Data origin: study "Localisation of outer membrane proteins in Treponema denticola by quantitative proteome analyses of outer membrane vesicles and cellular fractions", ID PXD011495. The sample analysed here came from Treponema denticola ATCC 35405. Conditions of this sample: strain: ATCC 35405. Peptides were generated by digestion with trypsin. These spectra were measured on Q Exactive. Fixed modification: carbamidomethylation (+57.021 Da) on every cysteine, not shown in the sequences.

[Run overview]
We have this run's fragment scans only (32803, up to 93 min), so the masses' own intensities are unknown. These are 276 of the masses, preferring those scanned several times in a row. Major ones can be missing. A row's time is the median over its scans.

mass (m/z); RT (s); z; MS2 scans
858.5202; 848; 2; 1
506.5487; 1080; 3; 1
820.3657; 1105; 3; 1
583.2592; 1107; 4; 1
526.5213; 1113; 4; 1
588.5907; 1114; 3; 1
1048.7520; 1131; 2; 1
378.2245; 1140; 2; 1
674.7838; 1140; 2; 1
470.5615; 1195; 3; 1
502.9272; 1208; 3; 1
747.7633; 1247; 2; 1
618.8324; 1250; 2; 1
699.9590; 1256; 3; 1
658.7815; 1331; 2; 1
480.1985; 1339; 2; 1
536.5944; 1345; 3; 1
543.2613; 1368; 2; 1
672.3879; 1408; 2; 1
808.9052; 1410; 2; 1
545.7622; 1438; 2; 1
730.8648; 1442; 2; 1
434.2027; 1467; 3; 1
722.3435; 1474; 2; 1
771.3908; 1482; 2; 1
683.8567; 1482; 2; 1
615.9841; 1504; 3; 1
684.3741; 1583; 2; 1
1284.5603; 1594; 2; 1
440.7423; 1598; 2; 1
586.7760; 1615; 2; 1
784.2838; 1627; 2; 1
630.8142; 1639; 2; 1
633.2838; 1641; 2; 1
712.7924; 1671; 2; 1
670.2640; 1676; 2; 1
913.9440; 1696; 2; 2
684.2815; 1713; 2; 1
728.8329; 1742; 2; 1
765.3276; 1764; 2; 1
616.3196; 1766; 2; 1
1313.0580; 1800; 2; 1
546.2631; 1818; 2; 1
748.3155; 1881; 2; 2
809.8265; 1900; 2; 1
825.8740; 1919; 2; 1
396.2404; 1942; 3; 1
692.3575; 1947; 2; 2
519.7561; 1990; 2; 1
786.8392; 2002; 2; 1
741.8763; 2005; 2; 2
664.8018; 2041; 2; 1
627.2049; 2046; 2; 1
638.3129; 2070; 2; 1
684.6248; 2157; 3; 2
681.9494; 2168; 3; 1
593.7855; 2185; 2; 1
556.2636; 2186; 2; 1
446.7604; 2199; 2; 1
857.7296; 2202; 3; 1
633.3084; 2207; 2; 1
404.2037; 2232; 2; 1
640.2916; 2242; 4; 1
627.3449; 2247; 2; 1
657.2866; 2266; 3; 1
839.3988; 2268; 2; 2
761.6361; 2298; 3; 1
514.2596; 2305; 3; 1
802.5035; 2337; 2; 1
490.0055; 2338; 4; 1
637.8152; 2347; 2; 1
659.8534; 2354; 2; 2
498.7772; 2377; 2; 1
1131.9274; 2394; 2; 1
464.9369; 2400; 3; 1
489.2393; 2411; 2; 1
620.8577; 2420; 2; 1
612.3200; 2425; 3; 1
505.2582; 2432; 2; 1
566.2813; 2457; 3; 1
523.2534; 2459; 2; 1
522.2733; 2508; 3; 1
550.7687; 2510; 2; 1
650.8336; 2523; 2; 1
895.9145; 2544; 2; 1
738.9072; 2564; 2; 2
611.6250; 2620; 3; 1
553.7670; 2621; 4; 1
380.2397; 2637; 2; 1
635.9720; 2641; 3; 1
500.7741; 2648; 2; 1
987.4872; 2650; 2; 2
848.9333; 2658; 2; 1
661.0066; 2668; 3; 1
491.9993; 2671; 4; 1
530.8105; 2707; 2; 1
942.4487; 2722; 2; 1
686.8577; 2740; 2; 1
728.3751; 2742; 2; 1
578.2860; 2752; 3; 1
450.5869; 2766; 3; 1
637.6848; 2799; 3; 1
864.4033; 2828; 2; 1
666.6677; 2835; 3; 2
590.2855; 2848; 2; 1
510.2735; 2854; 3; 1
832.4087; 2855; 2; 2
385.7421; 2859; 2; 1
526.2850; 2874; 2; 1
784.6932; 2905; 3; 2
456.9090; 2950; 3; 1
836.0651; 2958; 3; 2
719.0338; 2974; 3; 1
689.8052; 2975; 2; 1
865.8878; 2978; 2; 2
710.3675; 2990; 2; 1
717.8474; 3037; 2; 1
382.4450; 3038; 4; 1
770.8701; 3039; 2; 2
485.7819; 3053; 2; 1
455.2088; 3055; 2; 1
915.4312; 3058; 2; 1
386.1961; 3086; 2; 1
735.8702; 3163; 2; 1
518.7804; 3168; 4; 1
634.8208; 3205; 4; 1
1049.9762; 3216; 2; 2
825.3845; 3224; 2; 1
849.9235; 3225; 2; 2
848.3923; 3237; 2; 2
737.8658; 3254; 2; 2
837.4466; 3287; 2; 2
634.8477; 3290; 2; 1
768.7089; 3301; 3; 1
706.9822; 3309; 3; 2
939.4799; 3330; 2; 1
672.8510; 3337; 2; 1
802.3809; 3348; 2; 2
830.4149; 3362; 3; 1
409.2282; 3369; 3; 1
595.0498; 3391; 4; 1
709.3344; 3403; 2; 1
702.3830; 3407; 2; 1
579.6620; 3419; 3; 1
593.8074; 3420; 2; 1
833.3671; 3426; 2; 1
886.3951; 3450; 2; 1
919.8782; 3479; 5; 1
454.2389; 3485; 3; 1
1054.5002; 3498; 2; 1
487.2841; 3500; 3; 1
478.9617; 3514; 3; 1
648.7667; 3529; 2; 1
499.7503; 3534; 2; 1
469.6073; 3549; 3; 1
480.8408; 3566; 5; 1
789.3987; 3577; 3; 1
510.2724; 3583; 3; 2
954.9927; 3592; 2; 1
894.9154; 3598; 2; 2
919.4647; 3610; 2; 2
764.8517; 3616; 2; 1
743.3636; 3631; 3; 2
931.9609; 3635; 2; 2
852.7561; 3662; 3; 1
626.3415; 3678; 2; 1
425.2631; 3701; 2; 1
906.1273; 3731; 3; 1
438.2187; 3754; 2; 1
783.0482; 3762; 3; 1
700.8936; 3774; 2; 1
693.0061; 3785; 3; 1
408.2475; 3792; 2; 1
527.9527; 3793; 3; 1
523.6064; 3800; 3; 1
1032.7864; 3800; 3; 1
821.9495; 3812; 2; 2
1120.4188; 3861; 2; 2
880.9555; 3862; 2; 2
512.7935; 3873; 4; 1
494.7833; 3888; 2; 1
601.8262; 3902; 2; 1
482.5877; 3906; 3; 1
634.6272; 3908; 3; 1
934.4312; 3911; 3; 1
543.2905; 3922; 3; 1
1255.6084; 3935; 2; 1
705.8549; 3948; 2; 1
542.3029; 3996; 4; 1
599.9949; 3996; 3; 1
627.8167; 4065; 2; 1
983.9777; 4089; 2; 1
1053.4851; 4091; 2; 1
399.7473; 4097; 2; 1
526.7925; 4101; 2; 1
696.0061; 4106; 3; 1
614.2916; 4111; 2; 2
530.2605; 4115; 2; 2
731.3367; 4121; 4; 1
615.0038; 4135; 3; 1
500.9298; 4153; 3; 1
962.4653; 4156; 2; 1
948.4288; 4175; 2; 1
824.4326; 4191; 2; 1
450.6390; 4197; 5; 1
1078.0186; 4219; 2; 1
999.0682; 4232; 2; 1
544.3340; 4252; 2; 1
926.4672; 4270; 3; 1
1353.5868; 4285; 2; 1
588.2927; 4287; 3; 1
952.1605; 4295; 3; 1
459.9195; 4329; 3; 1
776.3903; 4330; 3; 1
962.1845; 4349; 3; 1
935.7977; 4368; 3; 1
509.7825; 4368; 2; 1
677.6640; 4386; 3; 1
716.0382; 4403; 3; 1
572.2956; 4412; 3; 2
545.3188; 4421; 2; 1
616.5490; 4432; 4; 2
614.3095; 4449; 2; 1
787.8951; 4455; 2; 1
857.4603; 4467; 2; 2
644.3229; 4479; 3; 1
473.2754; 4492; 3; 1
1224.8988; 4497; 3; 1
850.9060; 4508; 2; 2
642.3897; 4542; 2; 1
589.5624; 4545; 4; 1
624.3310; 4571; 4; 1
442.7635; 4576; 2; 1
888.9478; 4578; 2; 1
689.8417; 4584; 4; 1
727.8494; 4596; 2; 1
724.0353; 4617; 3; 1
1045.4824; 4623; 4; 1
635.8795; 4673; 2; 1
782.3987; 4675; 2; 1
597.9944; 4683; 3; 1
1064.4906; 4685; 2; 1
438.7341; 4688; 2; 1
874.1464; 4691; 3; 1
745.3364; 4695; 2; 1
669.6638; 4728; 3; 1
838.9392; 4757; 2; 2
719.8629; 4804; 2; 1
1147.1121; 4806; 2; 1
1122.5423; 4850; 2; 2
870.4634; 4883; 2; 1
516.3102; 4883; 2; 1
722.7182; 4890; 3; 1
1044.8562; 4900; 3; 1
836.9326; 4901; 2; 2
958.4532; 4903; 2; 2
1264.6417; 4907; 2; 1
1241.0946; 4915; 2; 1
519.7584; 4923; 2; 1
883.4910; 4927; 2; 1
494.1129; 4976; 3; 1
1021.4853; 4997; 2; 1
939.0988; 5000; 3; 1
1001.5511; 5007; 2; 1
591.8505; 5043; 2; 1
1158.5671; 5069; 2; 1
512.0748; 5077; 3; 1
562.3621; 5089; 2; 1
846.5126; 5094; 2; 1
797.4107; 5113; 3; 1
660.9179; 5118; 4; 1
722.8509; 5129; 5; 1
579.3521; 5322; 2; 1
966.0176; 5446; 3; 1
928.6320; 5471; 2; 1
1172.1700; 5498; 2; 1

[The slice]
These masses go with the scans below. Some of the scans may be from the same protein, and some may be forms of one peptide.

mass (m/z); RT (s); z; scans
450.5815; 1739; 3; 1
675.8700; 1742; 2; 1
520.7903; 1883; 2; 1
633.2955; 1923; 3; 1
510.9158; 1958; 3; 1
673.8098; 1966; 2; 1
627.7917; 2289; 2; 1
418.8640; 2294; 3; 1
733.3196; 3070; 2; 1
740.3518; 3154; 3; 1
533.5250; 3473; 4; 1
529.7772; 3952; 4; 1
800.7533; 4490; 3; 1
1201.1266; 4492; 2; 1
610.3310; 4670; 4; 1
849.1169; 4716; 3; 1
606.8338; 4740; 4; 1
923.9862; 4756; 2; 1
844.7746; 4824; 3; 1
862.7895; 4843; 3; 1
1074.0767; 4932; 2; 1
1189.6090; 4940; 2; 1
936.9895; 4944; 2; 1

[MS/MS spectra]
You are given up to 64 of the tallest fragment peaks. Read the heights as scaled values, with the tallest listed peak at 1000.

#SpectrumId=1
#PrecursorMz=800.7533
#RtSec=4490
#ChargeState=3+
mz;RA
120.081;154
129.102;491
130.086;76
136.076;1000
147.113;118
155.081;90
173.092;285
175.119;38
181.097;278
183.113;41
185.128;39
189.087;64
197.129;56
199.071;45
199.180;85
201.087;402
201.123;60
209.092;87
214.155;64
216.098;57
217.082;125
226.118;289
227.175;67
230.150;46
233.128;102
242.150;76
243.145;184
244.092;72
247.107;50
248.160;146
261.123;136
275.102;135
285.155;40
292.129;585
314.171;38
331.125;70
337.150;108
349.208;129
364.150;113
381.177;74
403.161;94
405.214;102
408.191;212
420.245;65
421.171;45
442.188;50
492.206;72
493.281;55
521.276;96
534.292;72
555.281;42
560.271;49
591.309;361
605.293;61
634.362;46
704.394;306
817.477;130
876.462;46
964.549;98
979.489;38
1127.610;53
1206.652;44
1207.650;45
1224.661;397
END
Best match: AEYQLLSENKPYFILGNATTK
Est. probability: 99%
Protein: Uncharacterized protein (TDE_1642, Q73M67)
Annotated peaks:
120.081	immonium F
129.102	y1-H2O
130.086	y1-NH3
136.076	immonium Y
147.113	y1
173.092	a2
183.113	int LS-H2O
189.087	int SE-CO
199.071	int SE-H2O
199.180	int LL-CO
201.087	b2
201.123	int LS
214.155	int QL-CO
216.098	int EN-CO
217.082	int SE
227.175	int LL
230.150	y2-H2O
233.128	int PY-CO
242.150	int QL
243.145	int NK
244.092	int EN
248.160	y2
261.123	int PY
285.155	int LGN
292.129	int YQ
331.125	int SEN
349.208	y3
364.150	b3
403.161	int EYQ-H2O
405.214	int YQL
408.191	int PYF
420.245	y4
421.171	int EYQ
492.206	b4
521.276	int PYFI
534.292	y5
591.309	y6
605.293	b5
634.362	int PYFIL
704.394	y7
817.477	y8
964.549	y9
1127.610	y10
1206.652	y11-H2O
1207.650	y11-H2O+i
1224.661	y11

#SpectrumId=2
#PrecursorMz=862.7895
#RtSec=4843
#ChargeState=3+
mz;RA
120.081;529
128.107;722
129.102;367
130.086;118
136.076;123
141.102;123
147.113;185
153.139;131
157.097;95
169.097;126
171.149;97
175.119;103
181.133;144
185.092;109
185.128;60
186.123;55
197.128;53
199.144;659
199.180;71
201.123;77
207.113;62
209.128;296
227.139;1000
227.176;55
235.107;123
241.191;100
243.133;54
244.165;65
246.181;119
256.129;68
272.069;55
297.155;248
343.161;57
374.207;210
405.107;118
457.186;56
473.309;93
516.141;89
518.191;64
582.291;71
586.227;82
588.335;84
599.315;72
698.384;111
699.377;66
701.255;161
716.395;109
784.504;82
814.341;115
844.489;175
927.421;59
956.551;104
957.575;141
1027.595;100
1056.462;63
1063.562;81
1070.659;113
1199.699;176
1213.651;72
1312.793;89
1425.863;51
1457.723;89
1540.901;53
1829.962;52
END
Best match: [Acetyl]-LAFSPAQCEDLIELLKQDNLVK
Est. probability: 85%
Protein: Uncharacterized protein (TDE_1642, Q73M67)
Annotated peaks:
120.081	immonium F
128.107	a1
129.102	y1-H2O
130.086	y1-NH3
141.102	int PA-CO
147.113	y1
157.097	int SP-CO
169.097	int PA
185.092	int SP
199.144	a2
199.180	int LI-CO
207.113	int FS-CO
209.128	b2-H2O
227.139	b2
227.176	int LI
235.107	int FS
243.133	int IE
246.181	y2
256.129	int SPA
297.155	int PAQ
343.161	int DNL
374.207	b3
405.107	int CED
457.186	int PAQC
473.309	y4
518.191	int CEDL
586.227	int PAQCE
588.335	y5
698.384	y6-H2O
701.255	int PAQCED
716.395	y6
844.489	y7
957.575	y8
1063.562	y18²⁺
1070.659	y9
1199.699	y10
1312.793	y11
1425.863	y12
1540.901	y13
1829.962	y15

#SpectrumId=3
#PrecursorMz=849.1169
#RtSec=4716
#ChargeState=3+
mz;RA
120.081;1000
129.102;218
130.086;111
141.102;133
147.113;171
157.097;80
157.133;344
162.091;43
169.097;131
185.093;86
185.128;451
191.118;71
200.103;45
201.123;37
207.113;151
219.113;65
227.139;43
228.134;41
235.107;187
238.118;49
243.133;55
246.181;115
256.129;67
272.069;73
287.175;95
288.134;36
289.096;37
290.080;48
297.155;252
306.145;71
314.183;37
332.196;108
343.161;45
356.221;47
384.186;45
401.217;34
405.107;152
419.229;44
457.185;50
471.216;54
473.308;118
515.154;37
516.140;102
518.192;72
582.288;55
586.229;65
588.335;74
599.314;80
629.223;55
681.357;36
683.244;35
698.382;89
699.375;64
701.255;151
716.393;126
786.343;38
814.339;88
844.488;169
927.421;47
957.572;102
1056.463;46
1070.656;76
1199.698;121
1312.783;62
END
Best match: LAFSPAQCEDLIELLKQDNLVK via the M+1 peak
Est. probability: 98%
Protein: Uncharacterized protein (TDE_1642, Q73M67)
Annotated peaks:
120.081	immonium F
129.102	y1-H2O
130.086	y1-NH3
141.102	int PA-CO
147.113	y1
157.097	int SP-CO
157.133	a2
169.097	int PA
185.093	int SP
185.128	b2
191.118	int AF-CO
200.103	int AQ
207.113	int FS-CO
219.113	int AF
228.134	int NL
235.107	int FS
238.118	int SPA-H2O
243.133	int IE
246.181	y2
256.129	int SPA
272.069	int CE-H2O
288.134	int AFS-H2O
289.096	int QC
290.080	int CE
297.155	int PAQ
306.145	int AFS
314.183	b3-H2O
332.196	b3
343.161	int DNL
384.186	int SPAQ
401.217	b4-H2O
405.107	int CED
419.229	b4
457.185	int PAQC
471.216	int QDNL
473.308	y4
518.192	int CEDL
586.229	int PAQCE
588.335	y5
698.382	y6-H2O
701.255	int PAQCED
716.393	y6
844.488	y7
957.572	y8
1070.656	y9
1199.698	y10
1312.783	y11

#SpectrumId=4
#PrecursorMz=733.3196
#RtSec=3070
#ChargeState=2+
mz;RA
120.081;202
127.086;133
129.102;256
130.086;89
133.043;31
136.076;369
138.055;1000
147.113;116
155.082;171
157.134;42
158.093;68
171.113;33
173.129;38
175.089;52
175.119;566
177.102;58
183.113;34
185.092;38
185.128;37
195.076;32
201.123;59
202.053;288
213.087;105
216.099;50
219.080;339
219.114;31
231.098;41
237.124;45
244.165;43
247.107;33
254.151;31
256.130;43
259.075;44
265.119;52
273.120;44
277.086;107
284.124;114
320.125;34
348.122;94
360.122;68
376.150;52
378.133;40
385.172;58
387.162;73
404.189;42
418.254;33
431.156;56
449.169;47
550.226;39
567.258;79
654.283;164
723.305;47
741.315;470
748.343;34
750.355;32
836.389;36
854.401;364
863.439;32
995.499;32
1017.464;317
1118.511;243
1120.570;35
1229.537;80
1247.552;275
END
Best match: AM[Oxidation]ETYLSSYNDR
Est. probability: 99%
Protein: Uncharacterized protein (TDE_1642, Q73M67)
Annotated peaks:
136.076	immonium Y
155.082	b2-CH4SO
158.093	y1-NH3
173.129	int LS-CO
175.119	y1
183.113	int LS-H2O
201.123	int LS
213.087	int ET-H2O
219.080	b2
231.098	int ET
237.124	int TY-CO
247.107	int TY-H2O
259.075	int M[Oxidation]E-H2O
265.119	int TY
273.120	y2-NH3
277.086	int M[Oxidation]E
284.124	b3-CH4SO
320.125	a3
348.122	b3
360.122	int M[Oxidation]ET-H2O
378.133	int M[Oxidation]ET
385.172	b4-CH4SO
387.162	y3-NH3
404.189	y3
431.156	b4-H2O
449.169	b4
550.226	y4-NH3
654.283	y5
723.305	y6-H2O
741.315	y6
836.389	y7-H2O
854.401	y7
1017.464	y8
1118.511	y9
1229.537	y10-H2O
1247.552	y10

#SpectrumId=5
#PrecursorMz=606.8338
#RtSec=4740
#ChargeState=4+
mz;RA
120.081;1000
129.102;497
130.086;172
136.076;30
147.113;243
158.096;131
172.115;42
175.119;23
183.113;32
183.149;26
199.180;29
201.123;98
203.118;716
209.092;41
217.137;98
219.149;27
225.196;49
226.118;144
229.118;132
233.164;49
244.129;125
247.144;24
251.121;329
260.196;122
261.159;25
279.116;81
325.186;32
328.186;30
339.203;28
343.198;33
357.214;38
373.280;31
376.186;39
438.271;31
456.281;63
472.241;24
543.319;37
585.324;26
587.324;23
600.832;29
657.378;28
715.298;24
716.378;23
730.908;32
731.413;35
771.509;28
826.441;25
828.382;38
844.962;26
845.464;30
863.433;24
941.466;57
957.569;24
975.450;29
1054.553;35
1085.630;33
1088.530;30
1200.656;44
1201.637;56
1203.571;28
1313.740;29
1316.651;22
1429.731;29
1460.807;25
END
Best match: FMIDKVEVFLDQADREILIK via the M+2 peak
Est. probability: 99%
Protein: Uncharacterized protein (TDE_1642, Q73M67)
Annotated peaks:
120.081	immonium F
129.102	y1-H2O
130.086	y1-NH3
147.113	y1
201.123	int ID-CO
219.149	int VF-CO
229.118	int ID
233.164	int FL-CO
244.129	int DK
247.144	int VF
251.121	a2
260.196	y2
261.159	int FL
279.116	b2
328.186	int VEV
343.198	int DKV
357.214	int IDK
373.280	y3
376.186	int EVF
456.281	int IDKV
472.241	int DKVE
543.319	y9²⁺
600.832	y10²⁺
657.378	y11²⁺
716.378	b6-H2O
730.908	y12²⁺
731.413	y12²⁺+i
771.509	y6
844.962	y14²⁺
845.464	y14²⁺+i
863.433	b7
957.569	y8
1085.630	y9
1200.656	y10
1313.740	y11
1460.807	y12

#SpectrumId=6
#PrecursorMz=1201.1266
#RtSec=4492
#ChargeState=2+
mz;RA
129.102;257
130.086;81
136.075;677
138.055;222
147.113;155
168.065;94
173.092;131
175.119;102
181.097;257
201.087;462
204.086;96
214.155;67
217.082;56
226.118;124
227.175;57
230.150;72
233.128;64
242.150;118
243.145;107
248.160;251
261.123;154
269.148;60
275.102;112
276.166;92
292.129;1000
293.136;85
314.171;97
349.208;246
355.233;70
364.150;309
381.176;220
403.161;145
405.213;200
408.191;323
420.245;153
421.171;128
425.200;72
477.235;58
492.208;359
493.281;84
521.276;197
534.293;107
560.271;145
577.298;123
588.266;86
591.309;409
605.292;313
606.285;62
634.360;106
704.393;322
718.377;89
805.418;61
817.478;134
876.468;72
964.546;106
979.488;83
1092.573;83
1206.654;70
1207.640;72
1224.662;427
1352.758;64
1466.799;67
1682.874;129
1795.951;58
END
Best match: AEYQLLSENKPYFILGNATTK via the M+1 peak
Est. probability: 99%
Protein: Uncharacterized protein (TDE_1642, Q73M67)
Annotated peaks:
129.102	y1-H2O
130.086	y1-NH3
136.075	immonium Y
147.113	y1
173.092	a2
201.087	b2
214.155	int QL-CO
217.082	int SE
227.175	int LL
230.150	y2-H2O
233.128	int PY-CO
242.150	int QL
243.145	int NK
248.160	y2
261.123	int PY
292.129	int YQ
349.208	y3
355.233	int QLL
364.150	b3
403.161	int EYQ-H2O
405.213	int YQL
408.191	int PYF
420.245	y4
421.171	int EYQ
492.208	b4
521.276	int PYFI
534.293	y5
577.298	a5
588.266	b5-NH3
591.309	y6
605.292	b5
634.360	int PYFIL
704.393	y7
718.377	b6
817.478	y8
964.546	y9
1206.654	y11-H2O
1207.640	y11-NH3
1224.662	y11
1352.758	y12
1466.799	y13
1682.874	y15
1795.951	y16

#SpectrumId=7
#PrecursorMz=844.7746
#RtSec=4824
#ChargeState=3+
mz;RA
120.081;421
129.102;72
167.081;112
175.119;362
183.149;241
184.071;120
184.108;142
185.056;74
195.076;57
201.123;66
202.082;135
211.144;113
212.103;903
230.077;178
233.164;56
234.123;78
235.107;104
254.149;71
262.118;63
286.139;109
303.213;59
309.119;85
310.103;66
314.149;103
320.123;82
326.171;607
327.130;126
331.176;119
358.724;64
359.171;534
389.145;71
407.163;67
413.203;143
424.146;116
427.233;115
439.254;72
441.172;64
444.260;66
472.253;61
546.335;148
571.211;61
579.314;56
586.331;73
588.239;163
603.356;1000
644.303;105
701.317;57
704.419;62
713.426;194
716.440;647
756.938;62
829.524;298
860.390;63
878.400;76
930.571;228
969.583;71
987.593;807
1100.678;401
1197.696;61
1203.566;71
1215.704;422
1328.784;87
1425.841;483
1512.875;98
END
Best match: NDPNFLGDFSPIDLGTLIGGSVKR
Est. probability: 99%
Protein: Uncharacterized protein (TDE_1642, Q73M67)
Annotated peaks:
120.081	immonium F
175.119	y1
183.149	int PI-CO
184.108	int PN-CO
202.082	a2
211.144	int PI
212.103	int PN
230.077	b2
234.123	int NF-CO
235.107	int FS
262.118	int NF
286.139	int LGD
303.213	y2
309.119	b3-H2O
310.103	b3-NH3
320.123	int GDF
326.171	int PID
327.130	b3
358.724	y7²⁺
359.171	int PNF
413.203	int SPID
424.146	b4-NH3
439.254	int PIDL
441.172	b4
472.253	int PNFL
546.335	y5
571.211	b5-NH3
586.331	y6-NH3
588.239	b5
603.356	y6
644.303	int PNFLGD
701.317	b6
704.419	y14-H2O²⁺
713.426	y14²⁺
716.440	y7
756.938	y15²⁺
829.524	y8
930.571	y9
969.583	y10-H2O
987.593	y10
1100.678	y11
1197.696	y12-H2O
1215.704	y12
1328.784	y13
1425.841	y14
1512.875	y15

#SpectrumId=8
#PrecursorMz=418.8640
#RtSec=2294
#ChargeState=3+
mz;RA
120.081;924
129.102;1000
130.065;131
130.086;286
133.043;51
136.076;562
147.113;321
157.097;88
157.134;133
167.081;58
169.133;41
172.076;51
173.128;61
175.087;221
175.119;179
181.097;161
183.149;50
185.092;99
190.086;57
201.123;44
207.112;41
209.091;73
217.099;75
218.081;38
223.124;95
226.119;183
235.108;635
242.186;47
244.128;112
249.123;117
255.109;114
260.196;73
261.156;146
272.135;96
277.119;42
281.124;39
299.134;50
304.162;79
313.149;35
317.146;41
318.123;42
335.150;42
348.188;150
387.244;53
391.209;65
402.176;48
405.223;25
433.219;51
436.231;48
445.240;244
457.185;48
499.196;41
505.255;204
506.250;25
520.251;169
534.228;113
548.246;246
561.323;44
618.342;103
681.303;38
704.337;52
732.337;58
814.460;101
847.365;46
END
Best match: DFDRFEPSNK
Est. probability: 99%
Protein: Uncharacterized protein (TDE_1642, Q73M67)
Annotated peaks:
120.081	immonium F
129.102	y1-H2O
130.086	y1-NH3
147.113	y1
223.124	y4²⁺
235.108	a2
244.128	y2-NH3
261.156	y2
281.124	int PSN-H2O
299.134	int PSN
348.188	y3
433.219	int RFE
445.240	y4
534.228	b4
548.246	int DRFE
681.303	b5

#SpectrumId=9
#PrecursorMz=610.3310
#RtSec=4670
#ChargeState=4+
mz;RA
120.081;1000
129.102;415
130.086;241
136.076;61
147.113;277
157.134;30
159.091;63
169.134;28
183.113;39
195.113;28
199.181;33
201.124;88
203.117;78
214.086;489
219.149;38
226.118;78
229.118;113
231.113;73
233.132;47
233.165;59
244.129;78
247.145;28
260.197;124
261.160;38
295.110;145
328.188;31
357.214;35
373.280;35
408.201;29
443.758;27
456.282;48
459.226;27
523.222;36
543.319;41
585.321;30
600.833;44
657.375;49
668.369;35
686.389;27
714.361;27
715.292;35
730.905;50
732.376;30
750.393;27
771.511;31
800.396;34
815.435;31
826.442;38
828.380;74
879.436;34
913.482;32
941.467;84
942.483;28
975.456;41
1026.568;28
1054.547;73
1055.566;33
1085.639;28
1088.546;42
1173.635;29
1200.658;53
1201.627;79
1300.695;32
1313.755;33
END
Best match: FM[Oxidation]IDKVEVFLDQADREILIK
Est. probability: 99%
Protein: Uncharacterized protein (TDE_1642, Q73M67)
Annotated peaks:
120.081	immonium F
129.102	y1-H2O
130.086	y1-NH3
147.113	y1
201.124	int ID-CO
219.149	int VF-CO
229.118	int ID
231.113	b2-CH4SO
233.165	int FL-CO
244.129	int DK
247.145	int VF
260.197	y2
261.160	int FL
295.110	b2
328.188	int VEV
357.214	int IDK
373.280	y3
408.201	b3
456.282	int IDKV
459.226	b4-CH4SO
523.222	b4
543.319	y9²⁺
600.833	y10²⁺
657.375	y11²⁺
686.389	b6-CH4SO
730.905	y12²⁺
732.376	b6-H2O
750.393	b6
771.511	y6
815.435	b7-CH4SO
879.436	b7
1085.639	y9
1200.658	y10
1313.755	y11

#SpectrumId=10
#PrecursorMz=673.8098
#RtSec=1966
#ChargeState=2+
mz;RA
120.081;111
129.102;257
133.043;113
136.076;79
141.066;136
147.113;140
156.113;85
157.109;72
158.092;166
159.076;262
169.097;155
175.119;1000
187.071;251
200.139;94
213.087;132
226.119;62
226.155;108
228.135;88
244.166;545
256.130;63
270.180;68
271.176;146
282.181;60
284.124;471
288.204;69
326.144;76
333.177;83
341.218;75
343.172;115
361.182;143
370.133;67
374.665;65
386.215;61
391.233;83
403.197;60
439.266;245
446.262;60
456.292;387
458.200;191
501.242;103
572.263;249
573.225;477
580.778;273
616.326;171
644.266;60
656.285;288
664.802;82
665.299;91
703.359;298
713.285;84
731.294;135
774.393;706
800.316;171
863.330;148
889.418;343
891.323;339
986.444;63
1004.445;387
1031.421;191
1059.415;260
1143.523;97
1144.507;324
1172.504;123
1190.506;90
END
Best match: GERDDASCPALR
Est. probability: 99%
Protein: Uncharacterized protein (TDE_1642, Q73M67)
Annotated peaks:
133.043	immonium C(cam)
157.109	y1-H2O
158.092	y1-NH3
159.076	a2
169.097	int PA
175.119	y1
187.071	b2
271.176	y2-NH3
282.181	int PAL
288.204	y2
326.144	b3-NH3
343.172	b3
439.266	y4-NH3
456.292	y4
458.200	b4
572.263	y10-NH3²⁺
573.225	b5
580.778	y10²⁺
616.326	y5
644.266	b6
664.802	precursor-H2O²⁺
665.299	precursor-NH3²⁺
703.359	y6
713.285	b7-H2O
731.294	b7
774.393	y7
863.330	a8
889.418	y8
891.323	b8
986.444	y9-H2O
1004.445	y9
1031.421	a10
1059.415	b10
1143.523	y10-NH3
1144.507	a11
1172.504	b11

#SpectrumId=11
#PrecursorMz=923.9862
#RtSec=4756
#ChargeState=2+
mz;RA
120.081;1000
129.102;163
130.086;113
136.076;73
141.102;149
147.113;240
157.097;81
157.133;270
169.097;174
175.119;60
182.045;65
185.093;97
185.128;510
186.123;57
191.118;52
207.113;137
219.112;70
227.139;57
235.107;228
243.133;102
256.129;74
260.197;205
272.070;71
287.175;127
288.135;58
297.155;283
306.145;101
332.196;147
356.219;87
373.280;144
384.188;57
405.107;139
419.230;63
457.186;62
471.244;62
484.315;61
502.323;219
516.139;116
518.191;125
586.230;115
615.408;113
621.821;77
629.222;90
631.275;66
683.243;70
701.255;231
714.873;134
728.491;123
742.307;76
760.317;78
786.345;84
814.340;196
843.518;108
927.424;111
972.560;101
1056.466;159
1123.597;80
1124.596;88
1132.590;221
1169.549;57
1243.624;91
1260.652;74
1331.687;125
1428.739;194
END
Best match: LAFSPAQCEDLIELLK
Est. probability: 99%
Protein: Uncharacterized protein (TDE_1642, Q73M67)
Annotated peaks:
120.081	immonium F
129.102	y1-H2O
130.086	y1-NH3
141.102	int PA-CO
147.113	y1
157.097	int SP-CO
157.133	a2
169.097	int PA
185.093	int SP
185.128	b2
191.118	int AF-CO
207.113	int FS-CO
219.112	int AF
235.107	int FS
243.133	int IE
256.129	int SPA
260.197	y2
288.135	int AFS-H2O
297.155	int PAQ
306.145	int AFS
332.196	b3
356.219	int LIE
373.280	y3
384.188	int SPAQ
405.107	int CED
419.230	b4
457.186	int PAQC
471.244	int EDLI
484.315	y4-H2O
502.323	y4
518.191	int CEDL
586.230	int PAQCE
615.408	y5
621.821	y10-H2O²⁺
701.255	int PAQCED
714.873	y12²⁺
728.491	y6
843.518	y7
972.560	y8
1132.590	y9
1243.624	y10-NH3
1260.652	y10
1331.687	y11
1428.739	y12

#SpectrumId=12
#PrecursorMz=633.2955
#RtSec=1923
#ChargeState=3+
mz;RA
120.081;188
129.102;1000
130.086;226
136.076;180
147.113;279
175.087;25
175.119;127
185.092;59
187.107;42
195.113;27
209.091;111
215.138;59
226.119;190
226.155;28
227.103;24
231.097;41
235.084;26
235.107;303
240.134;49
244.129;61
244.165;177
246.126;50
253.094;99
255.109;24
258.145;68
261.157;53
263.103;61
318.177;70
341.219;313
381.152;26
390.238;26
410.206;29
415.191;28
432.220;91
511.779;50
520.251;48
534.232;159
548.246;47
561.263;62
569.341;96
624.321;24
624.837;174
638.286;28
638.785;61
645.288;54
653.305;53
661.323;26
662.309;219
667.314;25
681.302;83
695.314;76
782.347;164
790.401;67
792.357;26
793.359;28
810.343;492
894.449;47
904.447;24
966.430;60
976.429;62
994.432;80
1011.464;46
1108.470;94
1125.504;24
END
Relative to scan 8, this peptide measures about 643.29 Da heavier. Recurring here: scan 8's b4, b5, y1 and y2.
Best match: DFDRFEPSNKTENGNK
Est. probability: 99%
Protein: Uncharacterized protein (TDE_1642, Q73M67)
Annotated peaks:
120.081	immonium F
129.102	y1-H2O
130.086	y1-NH3
147.113	y1
185.092	int PS
209.091	int EP-H2O
227.103	int EP
231.097	int TE
235.107	a2
244.129	y2-NH3
261.157	y2
263.103	b2
318.177	y3
415.191	y4-NH3
432.220	y4
534.232	b4
548.246	int DRFE
561.263	y5
645.288	y6-NH3
653.305	a5
662.309	y6
681.302	b5
782.347	b13-NH3²⁺
790.401	y7
810.343	b6
904.447	y8
966.430	a8
994.432	b8
1108.470	b9

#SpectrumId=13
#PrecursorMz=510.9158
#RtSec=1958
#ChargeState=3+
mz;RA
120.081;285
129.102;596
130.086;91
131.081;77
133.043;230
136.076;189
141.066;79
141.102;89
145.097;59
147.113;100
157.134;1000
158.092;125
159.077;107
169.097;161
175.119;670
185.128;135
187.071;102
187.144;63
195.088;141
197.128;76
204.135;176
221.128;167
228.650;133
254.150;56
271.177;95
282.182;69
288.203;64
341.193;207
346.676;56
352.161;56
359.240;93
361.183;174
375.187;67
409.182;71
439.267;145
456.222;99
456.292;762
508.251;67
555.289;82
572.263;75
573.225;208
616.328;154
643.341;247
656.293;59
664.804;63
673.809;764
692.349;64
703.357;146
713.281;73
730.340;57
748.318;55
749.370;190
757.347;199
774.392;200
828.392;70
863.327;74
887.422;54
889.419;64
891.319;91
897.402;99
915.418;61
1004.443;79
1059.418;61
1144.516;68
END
Compared with scan 10, the neutral mass is about 184.12 Da heavier. Shared peaks include scan 10's y1, y2, y4, y5, y6, y7, y8 and y9. Shifted by that mass: scan 10's b5 to 757.347 (b7 here), b6 to 828.392 (b8 here), b7 to 915.418 (b9 here).
Best match: AIGERDDASCPALR
Est. probability: 99%
Protein: Uncharacterized protein (TDE_1642, Q73M67)
Annotated peaks:
131.081	int AS-CO
133.043	immonium C(cam)
141.066	int AS-H2O
141.102	int PA-CO
157.134	a2
158.092	y1-NH3
159.077	int AS
169.097	int PA
175.119	y1
185.128	b2
187.071	int GE
228.650	y4²⁺
271.177	y2-NH3
282.182	int PAL
288.203	y2
359.240	y3
439.267	y4-NH3
456.292	y4
572.263	y10-NH3²⁺
616.328	y5
664.804	y12-H2O²⁺
673.809	y12²⁺
703.357	y6
757.347	b7
774.392	y7
828.392	b8
887.422	a9
889.419	y8
897.402	b9-H2O
915.418	b9
1004.443	y9

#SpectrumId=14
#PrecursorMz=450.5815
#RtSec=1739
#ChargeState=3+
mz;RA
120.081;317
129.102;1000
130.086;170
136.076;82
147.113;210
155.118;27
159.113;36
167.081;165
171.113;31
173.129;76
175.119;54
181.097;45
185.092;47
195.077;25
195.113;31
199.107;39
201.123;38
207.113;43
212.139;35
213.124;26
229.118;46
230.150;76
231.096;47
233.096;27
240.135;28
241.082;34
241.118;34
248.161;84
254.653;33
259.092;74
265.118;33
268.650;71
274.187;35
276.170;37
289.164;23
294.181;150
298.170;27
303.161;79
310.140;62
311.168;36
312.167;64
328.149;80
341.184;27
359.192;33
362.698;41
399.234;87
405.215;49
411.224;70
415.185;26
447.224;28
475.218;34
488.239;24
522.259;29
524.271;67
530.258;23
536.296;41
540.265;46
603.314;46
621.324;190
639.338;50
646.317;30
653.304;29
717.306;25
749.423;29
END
Best match: TKEEIKPTEFK
Est. probability: 99%
Protein: Uncharacterized protein (TDE_1642, Q73M67)
Annotated peaks:
120.081	immonium F
129.102	y1-H2O
130.086	y1-NH3
147.113	y1
212.139	b2-H2O
213.124	b2-NH3
230.150	b2
276.170	y2-H2O
294.181	y2
310.140	int PTE-H2O
311.168	y5²⁺
328.149	int PTE
341.184	b3-H2O
359.192	b3
405.215	y3-H2O
475.218	int PTEF
488.239	b4
524.271	y4
603.314	y5-H2O
621.324	y5
749.423	y6

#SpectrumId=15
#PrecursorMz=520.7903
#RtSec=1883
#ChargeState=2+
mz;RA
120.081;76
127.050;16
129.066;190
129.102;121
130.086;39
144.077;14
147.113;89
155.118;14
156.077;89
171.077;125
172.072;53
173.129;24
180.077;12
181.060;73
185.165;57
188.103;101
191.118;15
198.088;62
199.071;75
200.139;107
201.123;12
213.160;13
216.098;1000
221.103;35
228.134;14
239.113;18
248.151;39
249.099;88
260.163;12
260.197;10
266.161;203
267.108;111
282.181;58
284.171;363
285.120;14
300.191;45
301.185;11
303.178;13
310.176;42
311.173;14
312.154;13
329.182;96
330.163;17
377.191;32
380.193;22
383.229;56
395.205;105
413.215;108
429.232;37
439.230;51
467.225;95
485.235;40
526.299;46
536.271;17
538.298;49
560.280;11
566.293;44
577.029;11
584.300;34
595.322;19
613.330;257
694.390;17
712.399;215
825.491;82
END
Best match: TNIVSIEHK
Est. probability: 99%
Protein: Uncharacterized protein (TDE_1642, Q73M67)
Annotated peaks:
129.102	y1-H2O
130.086	y1-NH3
147.113	y1
173.129	int SI-CO
185.165	int IV-CO
188.103	a2
198.088	b2-H2O
199.071	b2-NH3
200.139	int NI-CO
201.123	int SI
213.160	int IV
216.098	b2
228.134	int NI
239.113	int EH-CO
249.099	int EH-H2O
266.161	y2-H2O
267.108	int EH
282.181	int IVS-H2O
284.171	y2
300.191	int IVS
301.185	a3
311.173	b3-H2O
312.154	b3-NH3
329.182	b3
330.163	int SIE
380.193	int IEH
395.205	y3-H2O
413.215	y3
429.232	int VSIE
467.225	int SIEH
526.299	y4
595.322	y5-H2O
613.330	y5
694.390	y6-H2O
712.399	y6

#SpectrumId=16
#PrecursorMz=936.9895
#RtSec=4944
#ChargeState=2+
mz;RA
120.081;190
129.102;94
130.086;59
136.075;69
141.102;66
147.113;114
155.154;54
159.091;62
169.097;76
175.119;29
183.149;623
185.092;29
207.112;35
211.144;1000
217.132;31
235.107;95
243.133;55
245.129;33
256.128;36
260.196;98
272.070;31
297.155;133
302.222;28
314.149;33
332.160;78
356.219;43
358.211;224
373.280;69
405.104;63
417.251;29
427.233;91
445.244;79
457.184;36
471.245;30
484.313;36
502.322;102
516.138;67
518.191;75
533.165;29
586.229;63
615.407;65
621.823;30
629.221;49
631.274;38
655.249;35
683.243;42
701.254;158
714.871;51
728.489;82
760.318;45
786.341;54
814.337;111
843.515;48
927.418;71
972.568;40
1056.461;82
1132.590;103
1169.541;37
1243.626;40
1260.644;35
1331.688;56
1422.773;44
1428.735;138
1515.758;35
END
Against scan 11, the neutral mass is about 26.01 Da heavier. The peaks in common include scan 11's y5, y6, y7, y9, y10, y11, y12 and y12²⁺. Shifted by that mass: scan 11's b3 to 358.211, b4 to 445.244.
Best match: [Delta:H(2)C(2)]-LAFSPAQCEDLIELLK
Est. probability: 85%
Protein: Uncharacterized protein (TDE_1642, Q73M67)
Annotated peaks:
120.081	immonium F
129.102	y1-H2O
130.086	y1-NH3
141.102	int PA-CO
147.113	y1
169.097	int PA
183.149	a2
185.092	int SP
207.112	int FS-CO
211.144	b2
235.107	int FS
243.133	int IE
256.128	int SPA
260.196	y2
297.155	int PAQ
314.149	int FSP-H2O
332.160	int FSP
356.219	int LIE
358.211	b3
373.280	y3
405.104	int CED
417.251	a4
427.233	b4-H2O
445.244	b4
457.184	int PAQC
471.245	int EDLI
484.313	y4-H2O
502.322	y4
518.191	int CEDL
533.165	int QCED
586.229	int PAQCE
615.407	y5
621.823	y10-H2O²⁺
701.254	int PAQCED
714.871	y12²⁺
728.489	y6
843.515	y7
1132.590	y9
1243.626	y10-NH3
1260.644	y10
1331.688	y11
1428.735	y12
1515.758	y13

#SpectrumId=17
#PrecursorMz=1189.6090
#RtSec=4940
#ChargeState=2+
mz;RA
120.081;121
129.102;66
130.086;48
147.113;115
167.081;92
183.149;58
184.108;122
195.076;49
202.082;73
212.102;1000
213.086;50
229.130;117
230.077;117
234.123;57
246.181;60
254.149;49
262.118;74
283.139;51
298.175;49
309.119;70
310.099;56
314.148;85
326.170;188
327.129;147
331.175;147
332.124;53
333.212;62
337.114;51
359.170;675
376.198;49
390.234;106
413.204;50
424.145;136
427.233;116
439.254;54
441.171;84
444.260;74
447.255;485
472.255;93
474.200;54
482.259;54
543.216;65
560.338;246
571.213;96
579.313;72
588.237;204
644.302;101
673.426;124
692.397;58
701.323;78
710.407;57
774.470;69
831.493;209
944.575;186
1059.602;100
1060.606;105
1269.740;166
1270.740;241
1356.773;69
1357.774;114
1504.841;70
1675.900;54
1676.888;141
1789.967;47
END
Best match: NDPNFLGDFSPIDLGTLIGGSVK via the M+2 peak
Est. probability: 99%
Protein: Uncharacterized protein (TDE_1642, Q73M67)
Annotated peaks:
120.081	immonium F
129.102	y1-H2O
130.086	y1-NH3
147.113	y1
184.108	int PN-CO
202.082	a2
212.102	int PN
213.086	int DP
230.077	b2
234.123	int NF-CO
246.181	y2
262.118	int NF
298.175	int SPI
309.119	b3-H2O
310.099	b3-NH3
326.170	int PID
327.129	b3
333.212	y3
359.170	int PNF
390.234	y4
413.204	int SPID
424.145	b4-NH3
439.254	int PIDL
441.171	b4
447.255	y5
472.255	int PNFL
474.200	int DPNF
560.338	y6
571.213	b5-NH3
588.237	b5
644.302	int PNFLGD
673.426	y7
701.323	b6
774.470	y8
831.493	y9
944.575	y10
1059.602	y11
1060.606	y11+i
1269.740	y13
1270.740	y13+i
1356.773	y14
1357.774	y14+i
1675.900	y17

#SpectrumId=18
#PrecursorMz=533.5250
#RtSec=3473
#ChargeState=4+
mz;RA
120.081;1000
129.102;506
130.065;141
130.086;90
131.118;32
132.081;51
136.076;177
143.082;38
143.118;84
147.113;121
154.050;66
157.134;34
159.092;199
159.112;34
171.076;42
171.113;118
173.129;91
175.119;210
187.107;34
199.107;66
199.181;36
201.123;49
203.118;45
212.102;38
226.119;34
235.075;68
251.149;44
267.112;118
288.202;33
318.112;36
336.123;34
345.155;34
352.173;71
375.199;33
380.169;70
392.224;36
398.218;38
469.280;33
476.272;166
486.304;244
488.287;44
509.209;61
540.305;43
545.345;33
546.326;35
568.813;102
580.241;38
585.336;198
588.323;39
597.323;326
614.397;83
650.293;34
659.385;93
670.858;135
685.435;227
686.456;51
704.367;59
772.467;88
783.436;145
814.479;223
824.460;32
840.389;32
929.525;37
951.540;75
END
Best match: VSM[Oxidation]TWGLFGGGAHEAKPTLR
Est. probability: 99%
Protein: Uncharacterized protein (TDE_1642, Q73M67)
Annotated peaks:
120.081	immonium F
143.118	int GL-CO
159.092	immonium W
159.112	a2
171.113	int GL
175.119	y1
187.107	b2
199.107	int PT
235.075	int SM[Oxidation]
288.202	y2
318.112	int SM[Oxidation]T-H2O
336.123	int SM[Oxidation]T
345.155	int TWG
469.280	y4-NH3
476.272	y8²⁺
486.304	y4
540.305	y10²⁺
568.813	y11²⁺
588.323	y12-H2O²⁺
597.323	y12²⁺
614.397	y5
670.858	y13²⁺
685.435	y6
814.479	y7
951.540	y8

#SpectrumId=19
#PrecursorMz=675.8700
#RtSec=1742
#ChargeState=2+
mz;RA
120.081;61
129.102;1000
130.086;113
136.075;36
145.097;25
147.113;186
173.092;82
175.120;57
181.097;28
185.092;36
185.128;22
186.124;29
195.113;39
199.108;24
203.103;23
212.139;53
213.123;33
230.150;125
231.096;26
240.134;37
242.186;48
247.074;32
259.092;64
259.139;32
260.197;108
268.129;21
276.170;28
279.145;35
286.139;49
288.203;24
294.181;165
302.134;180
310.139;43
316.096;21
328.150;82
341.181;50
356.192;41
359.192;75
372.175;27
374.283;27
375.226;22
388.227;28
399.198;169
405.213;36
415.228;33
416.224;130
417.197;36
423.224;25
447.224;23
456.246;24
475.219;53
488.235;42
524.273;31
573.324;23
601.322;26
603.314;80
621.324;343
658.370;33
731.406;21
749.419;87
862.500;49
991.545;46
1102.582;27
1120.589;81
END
Best match: TKEEIKPTEFK via the M+1 peak
Est. probability: 99%
Protein: Uncharacterized protein (TDE_1642, Q73M67)
Annotated peaks:
120.081	immonium F
129.102	y1-H2O
130.086	y1-NH3
147.113	y1
212.139	b2-H2O
213.123	b2-NH3
230.150	b2
276.170	y2-H2O
294.181	y2
310.139	int PTE-H2O
328.150	int PTE
341.181	b3-H2O
359.192	b3
372.175	int EEI
405.213	y3-H2O
423.224	y3
456.246	int KPTE
475.219	int PTEF
488.235	b4
524.273	y4
573.324	a5
601.322	b5
603.314	y5-H2O
621.324	y5
731.406	y6-H2O
749.419	y6
862.500	y7
991.545	y8
1102.582	y9-H2O
1120.589	y9

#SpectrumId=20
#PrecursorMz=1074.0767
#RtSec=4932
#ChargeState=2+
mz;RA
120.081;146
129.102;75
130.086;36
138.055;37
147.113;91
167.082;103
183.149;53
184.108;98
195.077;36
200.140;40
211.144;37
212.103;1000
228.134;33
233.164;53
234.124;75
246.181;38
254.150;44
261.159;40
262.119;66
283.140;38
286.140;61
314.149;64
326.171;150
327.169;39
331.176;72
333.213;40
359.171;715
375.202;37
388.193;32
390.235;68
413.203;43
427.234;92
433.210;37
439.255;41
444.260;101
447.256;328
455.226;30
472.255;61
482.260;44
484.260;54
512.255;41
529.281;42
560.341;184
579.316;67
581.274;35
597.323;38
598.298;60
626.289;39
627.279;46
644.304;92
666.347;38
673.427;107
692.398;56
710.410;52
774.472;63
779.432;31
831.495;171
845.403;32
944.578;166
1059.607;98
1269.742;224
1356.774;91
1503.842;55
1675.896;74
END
Best match: PNFLGDFSPIDLGTLIGGSVK
Est. probability: 98%
Protein: Uncharacterized protein (TDE_1642, Q73M67)
Annotated peaks:
120.081	immonium F
129.102	y1-H2O
130.086	y1-NH3
147.113	y1
183.149	int PI-CO
184.108	a2
195.077	b2-NH3
211.144	int PI
212.103	b2
228.134	int IGG
233.164	int FL-CO
234.124	int NF-CO
246.181	y2
261.159	int FL
262.119	int NF
286.140	int LGD
326.171	int PID
331.176	a3
333.213	y3
359.171	b3
375.202	int NFL
390.235	y4
413.203	int SPID
433.210	int FLGD
439.255	int PIDL
444.260	a4
447.256	y5
455.226	b4-NH3
472.255	b4
512.255	b5-NH3
529.281	b5
560.341	y6
597.323	int PIDLGT
626.289	b6-H2O
627.279	b6-NH3
644.304	b6
673.427	y7
774.472	y8
831.495	y9
944.578	y10
1059.607	y11
1269.742	y13
1356.774	y14
1503.842	y15
1675.896	y17

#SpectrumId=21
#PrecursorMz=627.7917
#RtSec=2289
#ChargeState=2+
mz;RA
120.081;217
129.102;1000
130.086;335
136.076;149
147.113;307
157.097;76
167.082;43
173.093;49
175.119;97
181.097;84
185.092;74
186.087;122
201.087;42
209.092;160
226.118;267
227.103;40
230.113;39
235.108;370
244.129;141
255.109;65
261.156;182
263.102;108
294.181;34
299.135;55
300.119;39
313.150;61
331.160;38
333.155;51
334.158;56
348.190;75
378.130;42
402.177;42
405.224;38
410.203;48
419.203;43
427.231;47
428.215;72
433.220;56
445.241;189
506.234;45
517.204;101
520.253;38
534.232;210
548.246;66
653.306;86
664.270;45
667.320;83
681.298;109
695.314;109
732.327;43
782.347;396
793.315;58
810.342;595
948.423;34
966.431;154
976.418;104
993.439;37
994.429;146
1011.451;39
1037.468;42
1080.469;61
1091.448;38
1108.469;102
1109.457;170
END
The same neutral mass as scan 8, in a different charge state and at about the same time. Shared peaks include that scan's b4, b5, y1, y2, y3 and y4.
Best match: DFDRFEPSNK
Est. probability: 99%
Protein: Uncharacterized protein (TDE_1642, Q73M67)
Annotated peaks:
120.081	immonium F
129.102	y1-H2O
130.086	y1-NH3
147.113	y1
157.097	int PS-CO
167.082	int PS-H2O
185.092	int PS
209.092	int EP-H2O
227.103	int EP
235.108	a2
244.129	y2-NH3
261.156	y2
263.102	b2
299.135	int PSN
331.160	y3-NH3
348.190	y3
378.130	b3
419.203	int FDR
427.231	y4-H2O
428.215	y4-NH3
433.220	int RFE
445.241	y4
506.234	a4
517.204	b4-NH3
534.232	b4
548.246	int DRFE
653.306	a5
664.270	b5-NH3
681.298	b5
782.347	a6
793.315	b6-NH3
810.342	b6
966.431	a8
976.418	b8-H2O
994.429	b8
1080.469	a9
1091.448	b9-NH3
1108.469	b9

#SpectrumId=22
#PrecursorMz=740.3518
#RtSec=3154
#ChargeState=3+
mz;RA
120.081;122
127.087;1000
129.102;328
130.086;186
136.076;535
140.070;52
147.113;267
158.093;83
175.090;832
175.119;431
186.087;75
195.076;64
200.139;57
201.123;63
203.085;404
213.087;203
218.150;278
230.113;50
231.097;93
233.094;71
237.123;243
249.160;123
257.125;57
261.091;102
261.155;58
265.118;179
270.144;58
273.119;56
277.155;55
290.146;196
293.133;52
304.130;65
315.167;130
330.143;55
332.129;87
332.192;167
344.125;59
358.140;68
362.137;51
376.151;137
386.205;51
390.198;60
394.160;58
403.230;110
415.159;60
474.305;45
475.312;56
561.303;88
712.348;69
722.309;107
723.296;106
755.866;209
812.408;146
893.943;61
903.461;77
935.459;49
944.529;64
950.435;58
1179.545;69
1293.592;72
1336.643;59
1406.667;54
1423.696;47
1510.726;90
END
Best match: AMETYLSSYNDRNLSAANAK
Est. probability: 99%
Protein: Uncharacterized protein (TDE_1642, Q73M67)
Annotated peaks:
129.102	y1-H2O
130.086	y1-NH3
136.076	immonium Y
147.113	y1
158.093	int AN-CO
175.090	a2
186.087	int AN
200.139	y2-H2O
201.123	y2-NH3
203.085	b2
213.087	int ET-H2O
218.150	y2
230.113	int SAA
231.097	int ET
233.094	int ME-CO
237.123	int TY-CO
249.160	int YL-CO
257.125	int AAN
261.091	int ME
265.118	int TY
277.155	int YL
304.130	a3
315.167	y3-NH3
332.129	b3
332.192	y3
344.125	int MET-H2O
362.137	int MET
376.151	int ETY-H2O
386.205	y4-NH3
394.160	int ETY
403.230	y4
561.303	y6
712.348	y13²⁺
755.866	y14²⁺
812.408	y15²⁺
893.943	y16²⁺
935.459	y17-H2O²⁺
944.529	y9
1406.667	y13-NH3
1423.696	y13
1510.726	y14

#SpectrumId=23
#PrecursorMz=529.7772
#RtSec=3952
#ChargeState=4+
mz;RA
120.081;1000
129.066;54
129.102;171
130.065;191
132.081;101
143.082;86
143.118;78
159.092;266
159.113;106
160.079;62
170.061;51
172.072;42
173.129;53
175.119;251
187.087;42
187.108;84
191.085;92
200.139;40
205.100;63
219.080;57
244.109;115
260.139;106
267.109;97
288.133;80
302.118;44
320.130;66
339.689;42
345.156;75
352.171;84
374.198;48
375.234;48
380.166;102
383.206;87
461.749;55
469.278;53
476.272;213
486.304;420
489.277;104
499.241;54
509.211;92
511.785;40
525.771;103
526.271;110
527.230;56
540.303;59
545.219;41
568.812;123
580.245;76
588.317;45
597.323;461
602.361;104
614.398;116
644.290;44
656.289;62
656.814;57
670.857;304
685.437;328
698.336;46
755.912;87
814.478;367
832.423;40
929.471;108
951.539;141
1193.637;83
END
Best match: VSMTWGLFGGGAHEAKPTLR via the M+1 peak
Est. probability: 99%
Protein: Uncharacterized protein (TDE_1642, Q73M67)
Annotated peaks:
120.081	immonium F
129.066	int GA
159.092	immonium W
159.113	a2
172.072	int GGG
175.119	y1
187.108	b2
191.085	int SM-CO
200.139	int AK
219.080	int SM
244.109	int WG
260.139	int TW-CO
267.109	int HE
288.133	int TW
302.118	int SMT-H2O
320.130	int SMT
345.156	int TWG
469.278	y4-NH3
476.272	y8²⁺
486.304	y4
540.303	y10²⁺
568.812	y11²⁺
588.317	y12-H2O²⁺
597.323	y12²⁺
614.398	y5
644.290	b6-H2O
670.857	y13²⁺
685.437	y6
755.912	y15²⁺
814.478	y7
951.539	y8
1193.637	y12

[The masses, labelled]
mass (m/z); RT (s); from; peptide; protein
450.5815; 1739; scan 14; TKEEIKPTEFK; Uncharacterized protein (Q73M67)
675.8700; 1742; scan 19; TKEEIKPTEFK via the M+1 peak; Uncharacterized protein (Q73M67)
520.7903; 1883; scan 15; TNIVSIEHK; Uncharacterized protein (Q73M67)
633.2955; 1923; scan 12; DFDRFEPSNKTENGNK; Uncharacterized protein (Q73M67)
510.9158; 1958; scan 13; AIGERDDASCPALR; Uncharacterized protein (Q73M67)
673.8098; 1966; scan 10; GERDDASCPALR; Uncharacterized protein (Q73M67)
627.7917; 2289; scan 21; DFDRFEPSNK; Uncharacterized protein (Q73M67)
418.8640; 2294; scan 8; DFDRFEPSNK; Uncharacterized protein (Q73M67)
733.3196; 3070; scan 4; AM[Oxidation]ETYLSSYNDR; Uncharacterized protein (Q73M67)
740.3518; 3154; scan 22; AMETYLSSYNDRNLSAANAK; Uncharacterized protein (Q73M67)
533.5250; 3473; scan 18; VSM[Oxidation]TWGLFGGGAHEAKPTLR; Uncharacterized protein (Q73M67)
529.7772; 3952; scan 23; VSMTWGLFGGGAHEAKPTLR via the M+1 peak; Uncharacterized protein (Q73M67)
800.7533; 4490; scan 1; AEYQLLSENKPYFILGNATTK; Uncharacterized protein (Q73M67)
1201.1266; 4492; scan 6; AEYQLLSENKPYFILGNATTK via the M+1 peak; Uncharacterized protein (Q73M67)
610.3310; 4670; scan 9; FM[Oxidation]IDKVEVFLDQADREILIK; Uncharacterized protein (Q73M67)
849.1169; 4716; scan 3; LAFSPAQCEDLIELLKQDNLVK via the M+1 peak; Uncharacterized protein (Q73M67)
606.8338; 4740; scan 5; FMIDKVEVFLDQADREILIK via the M+2 peak; Uncharacterized protein (Q73M67)
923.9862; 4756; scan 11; LAFSPAQCEDLIELLK; Uncharacterized protein (Q73M67)
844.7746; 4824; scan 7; NDPNFLGDFSPIDLGTLIGGSVKR; Uncharacterized protein (Q73M67)
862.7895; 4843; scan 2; [Acetyl]-LAFSPAQCEDLIELLKQDNLVK; Uncharacterized protein (Q73M67)
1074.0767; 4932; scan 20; PNFLGDFSPIDLGTLIGGSVK; Uncharacterized protein (Q73M67)
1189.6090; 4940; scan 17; NDPNFLGDFSPIDLGTLIGGSVK via the M+2 peak; Uncharacterized protein (Q73M67)
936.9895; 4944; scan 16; [Delta:H(2)C(2)]-LAFSPAQCEDLIELLK; Uncharacterized protein (Q73M67)

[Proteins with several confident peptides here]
- Scans 1, 2, 3, 4, 5, 6, 7, 8, 9, 10, 11, 12, 13, 14, 15, 16, 17, 18, 19, 20, 21, 22 and 23: 16 peptides of Uncharacterized protein (TDE_1642, Q73M67). These scans cover residues 27-61, 68-116, 126-202 and 210-225 of its 238 residues.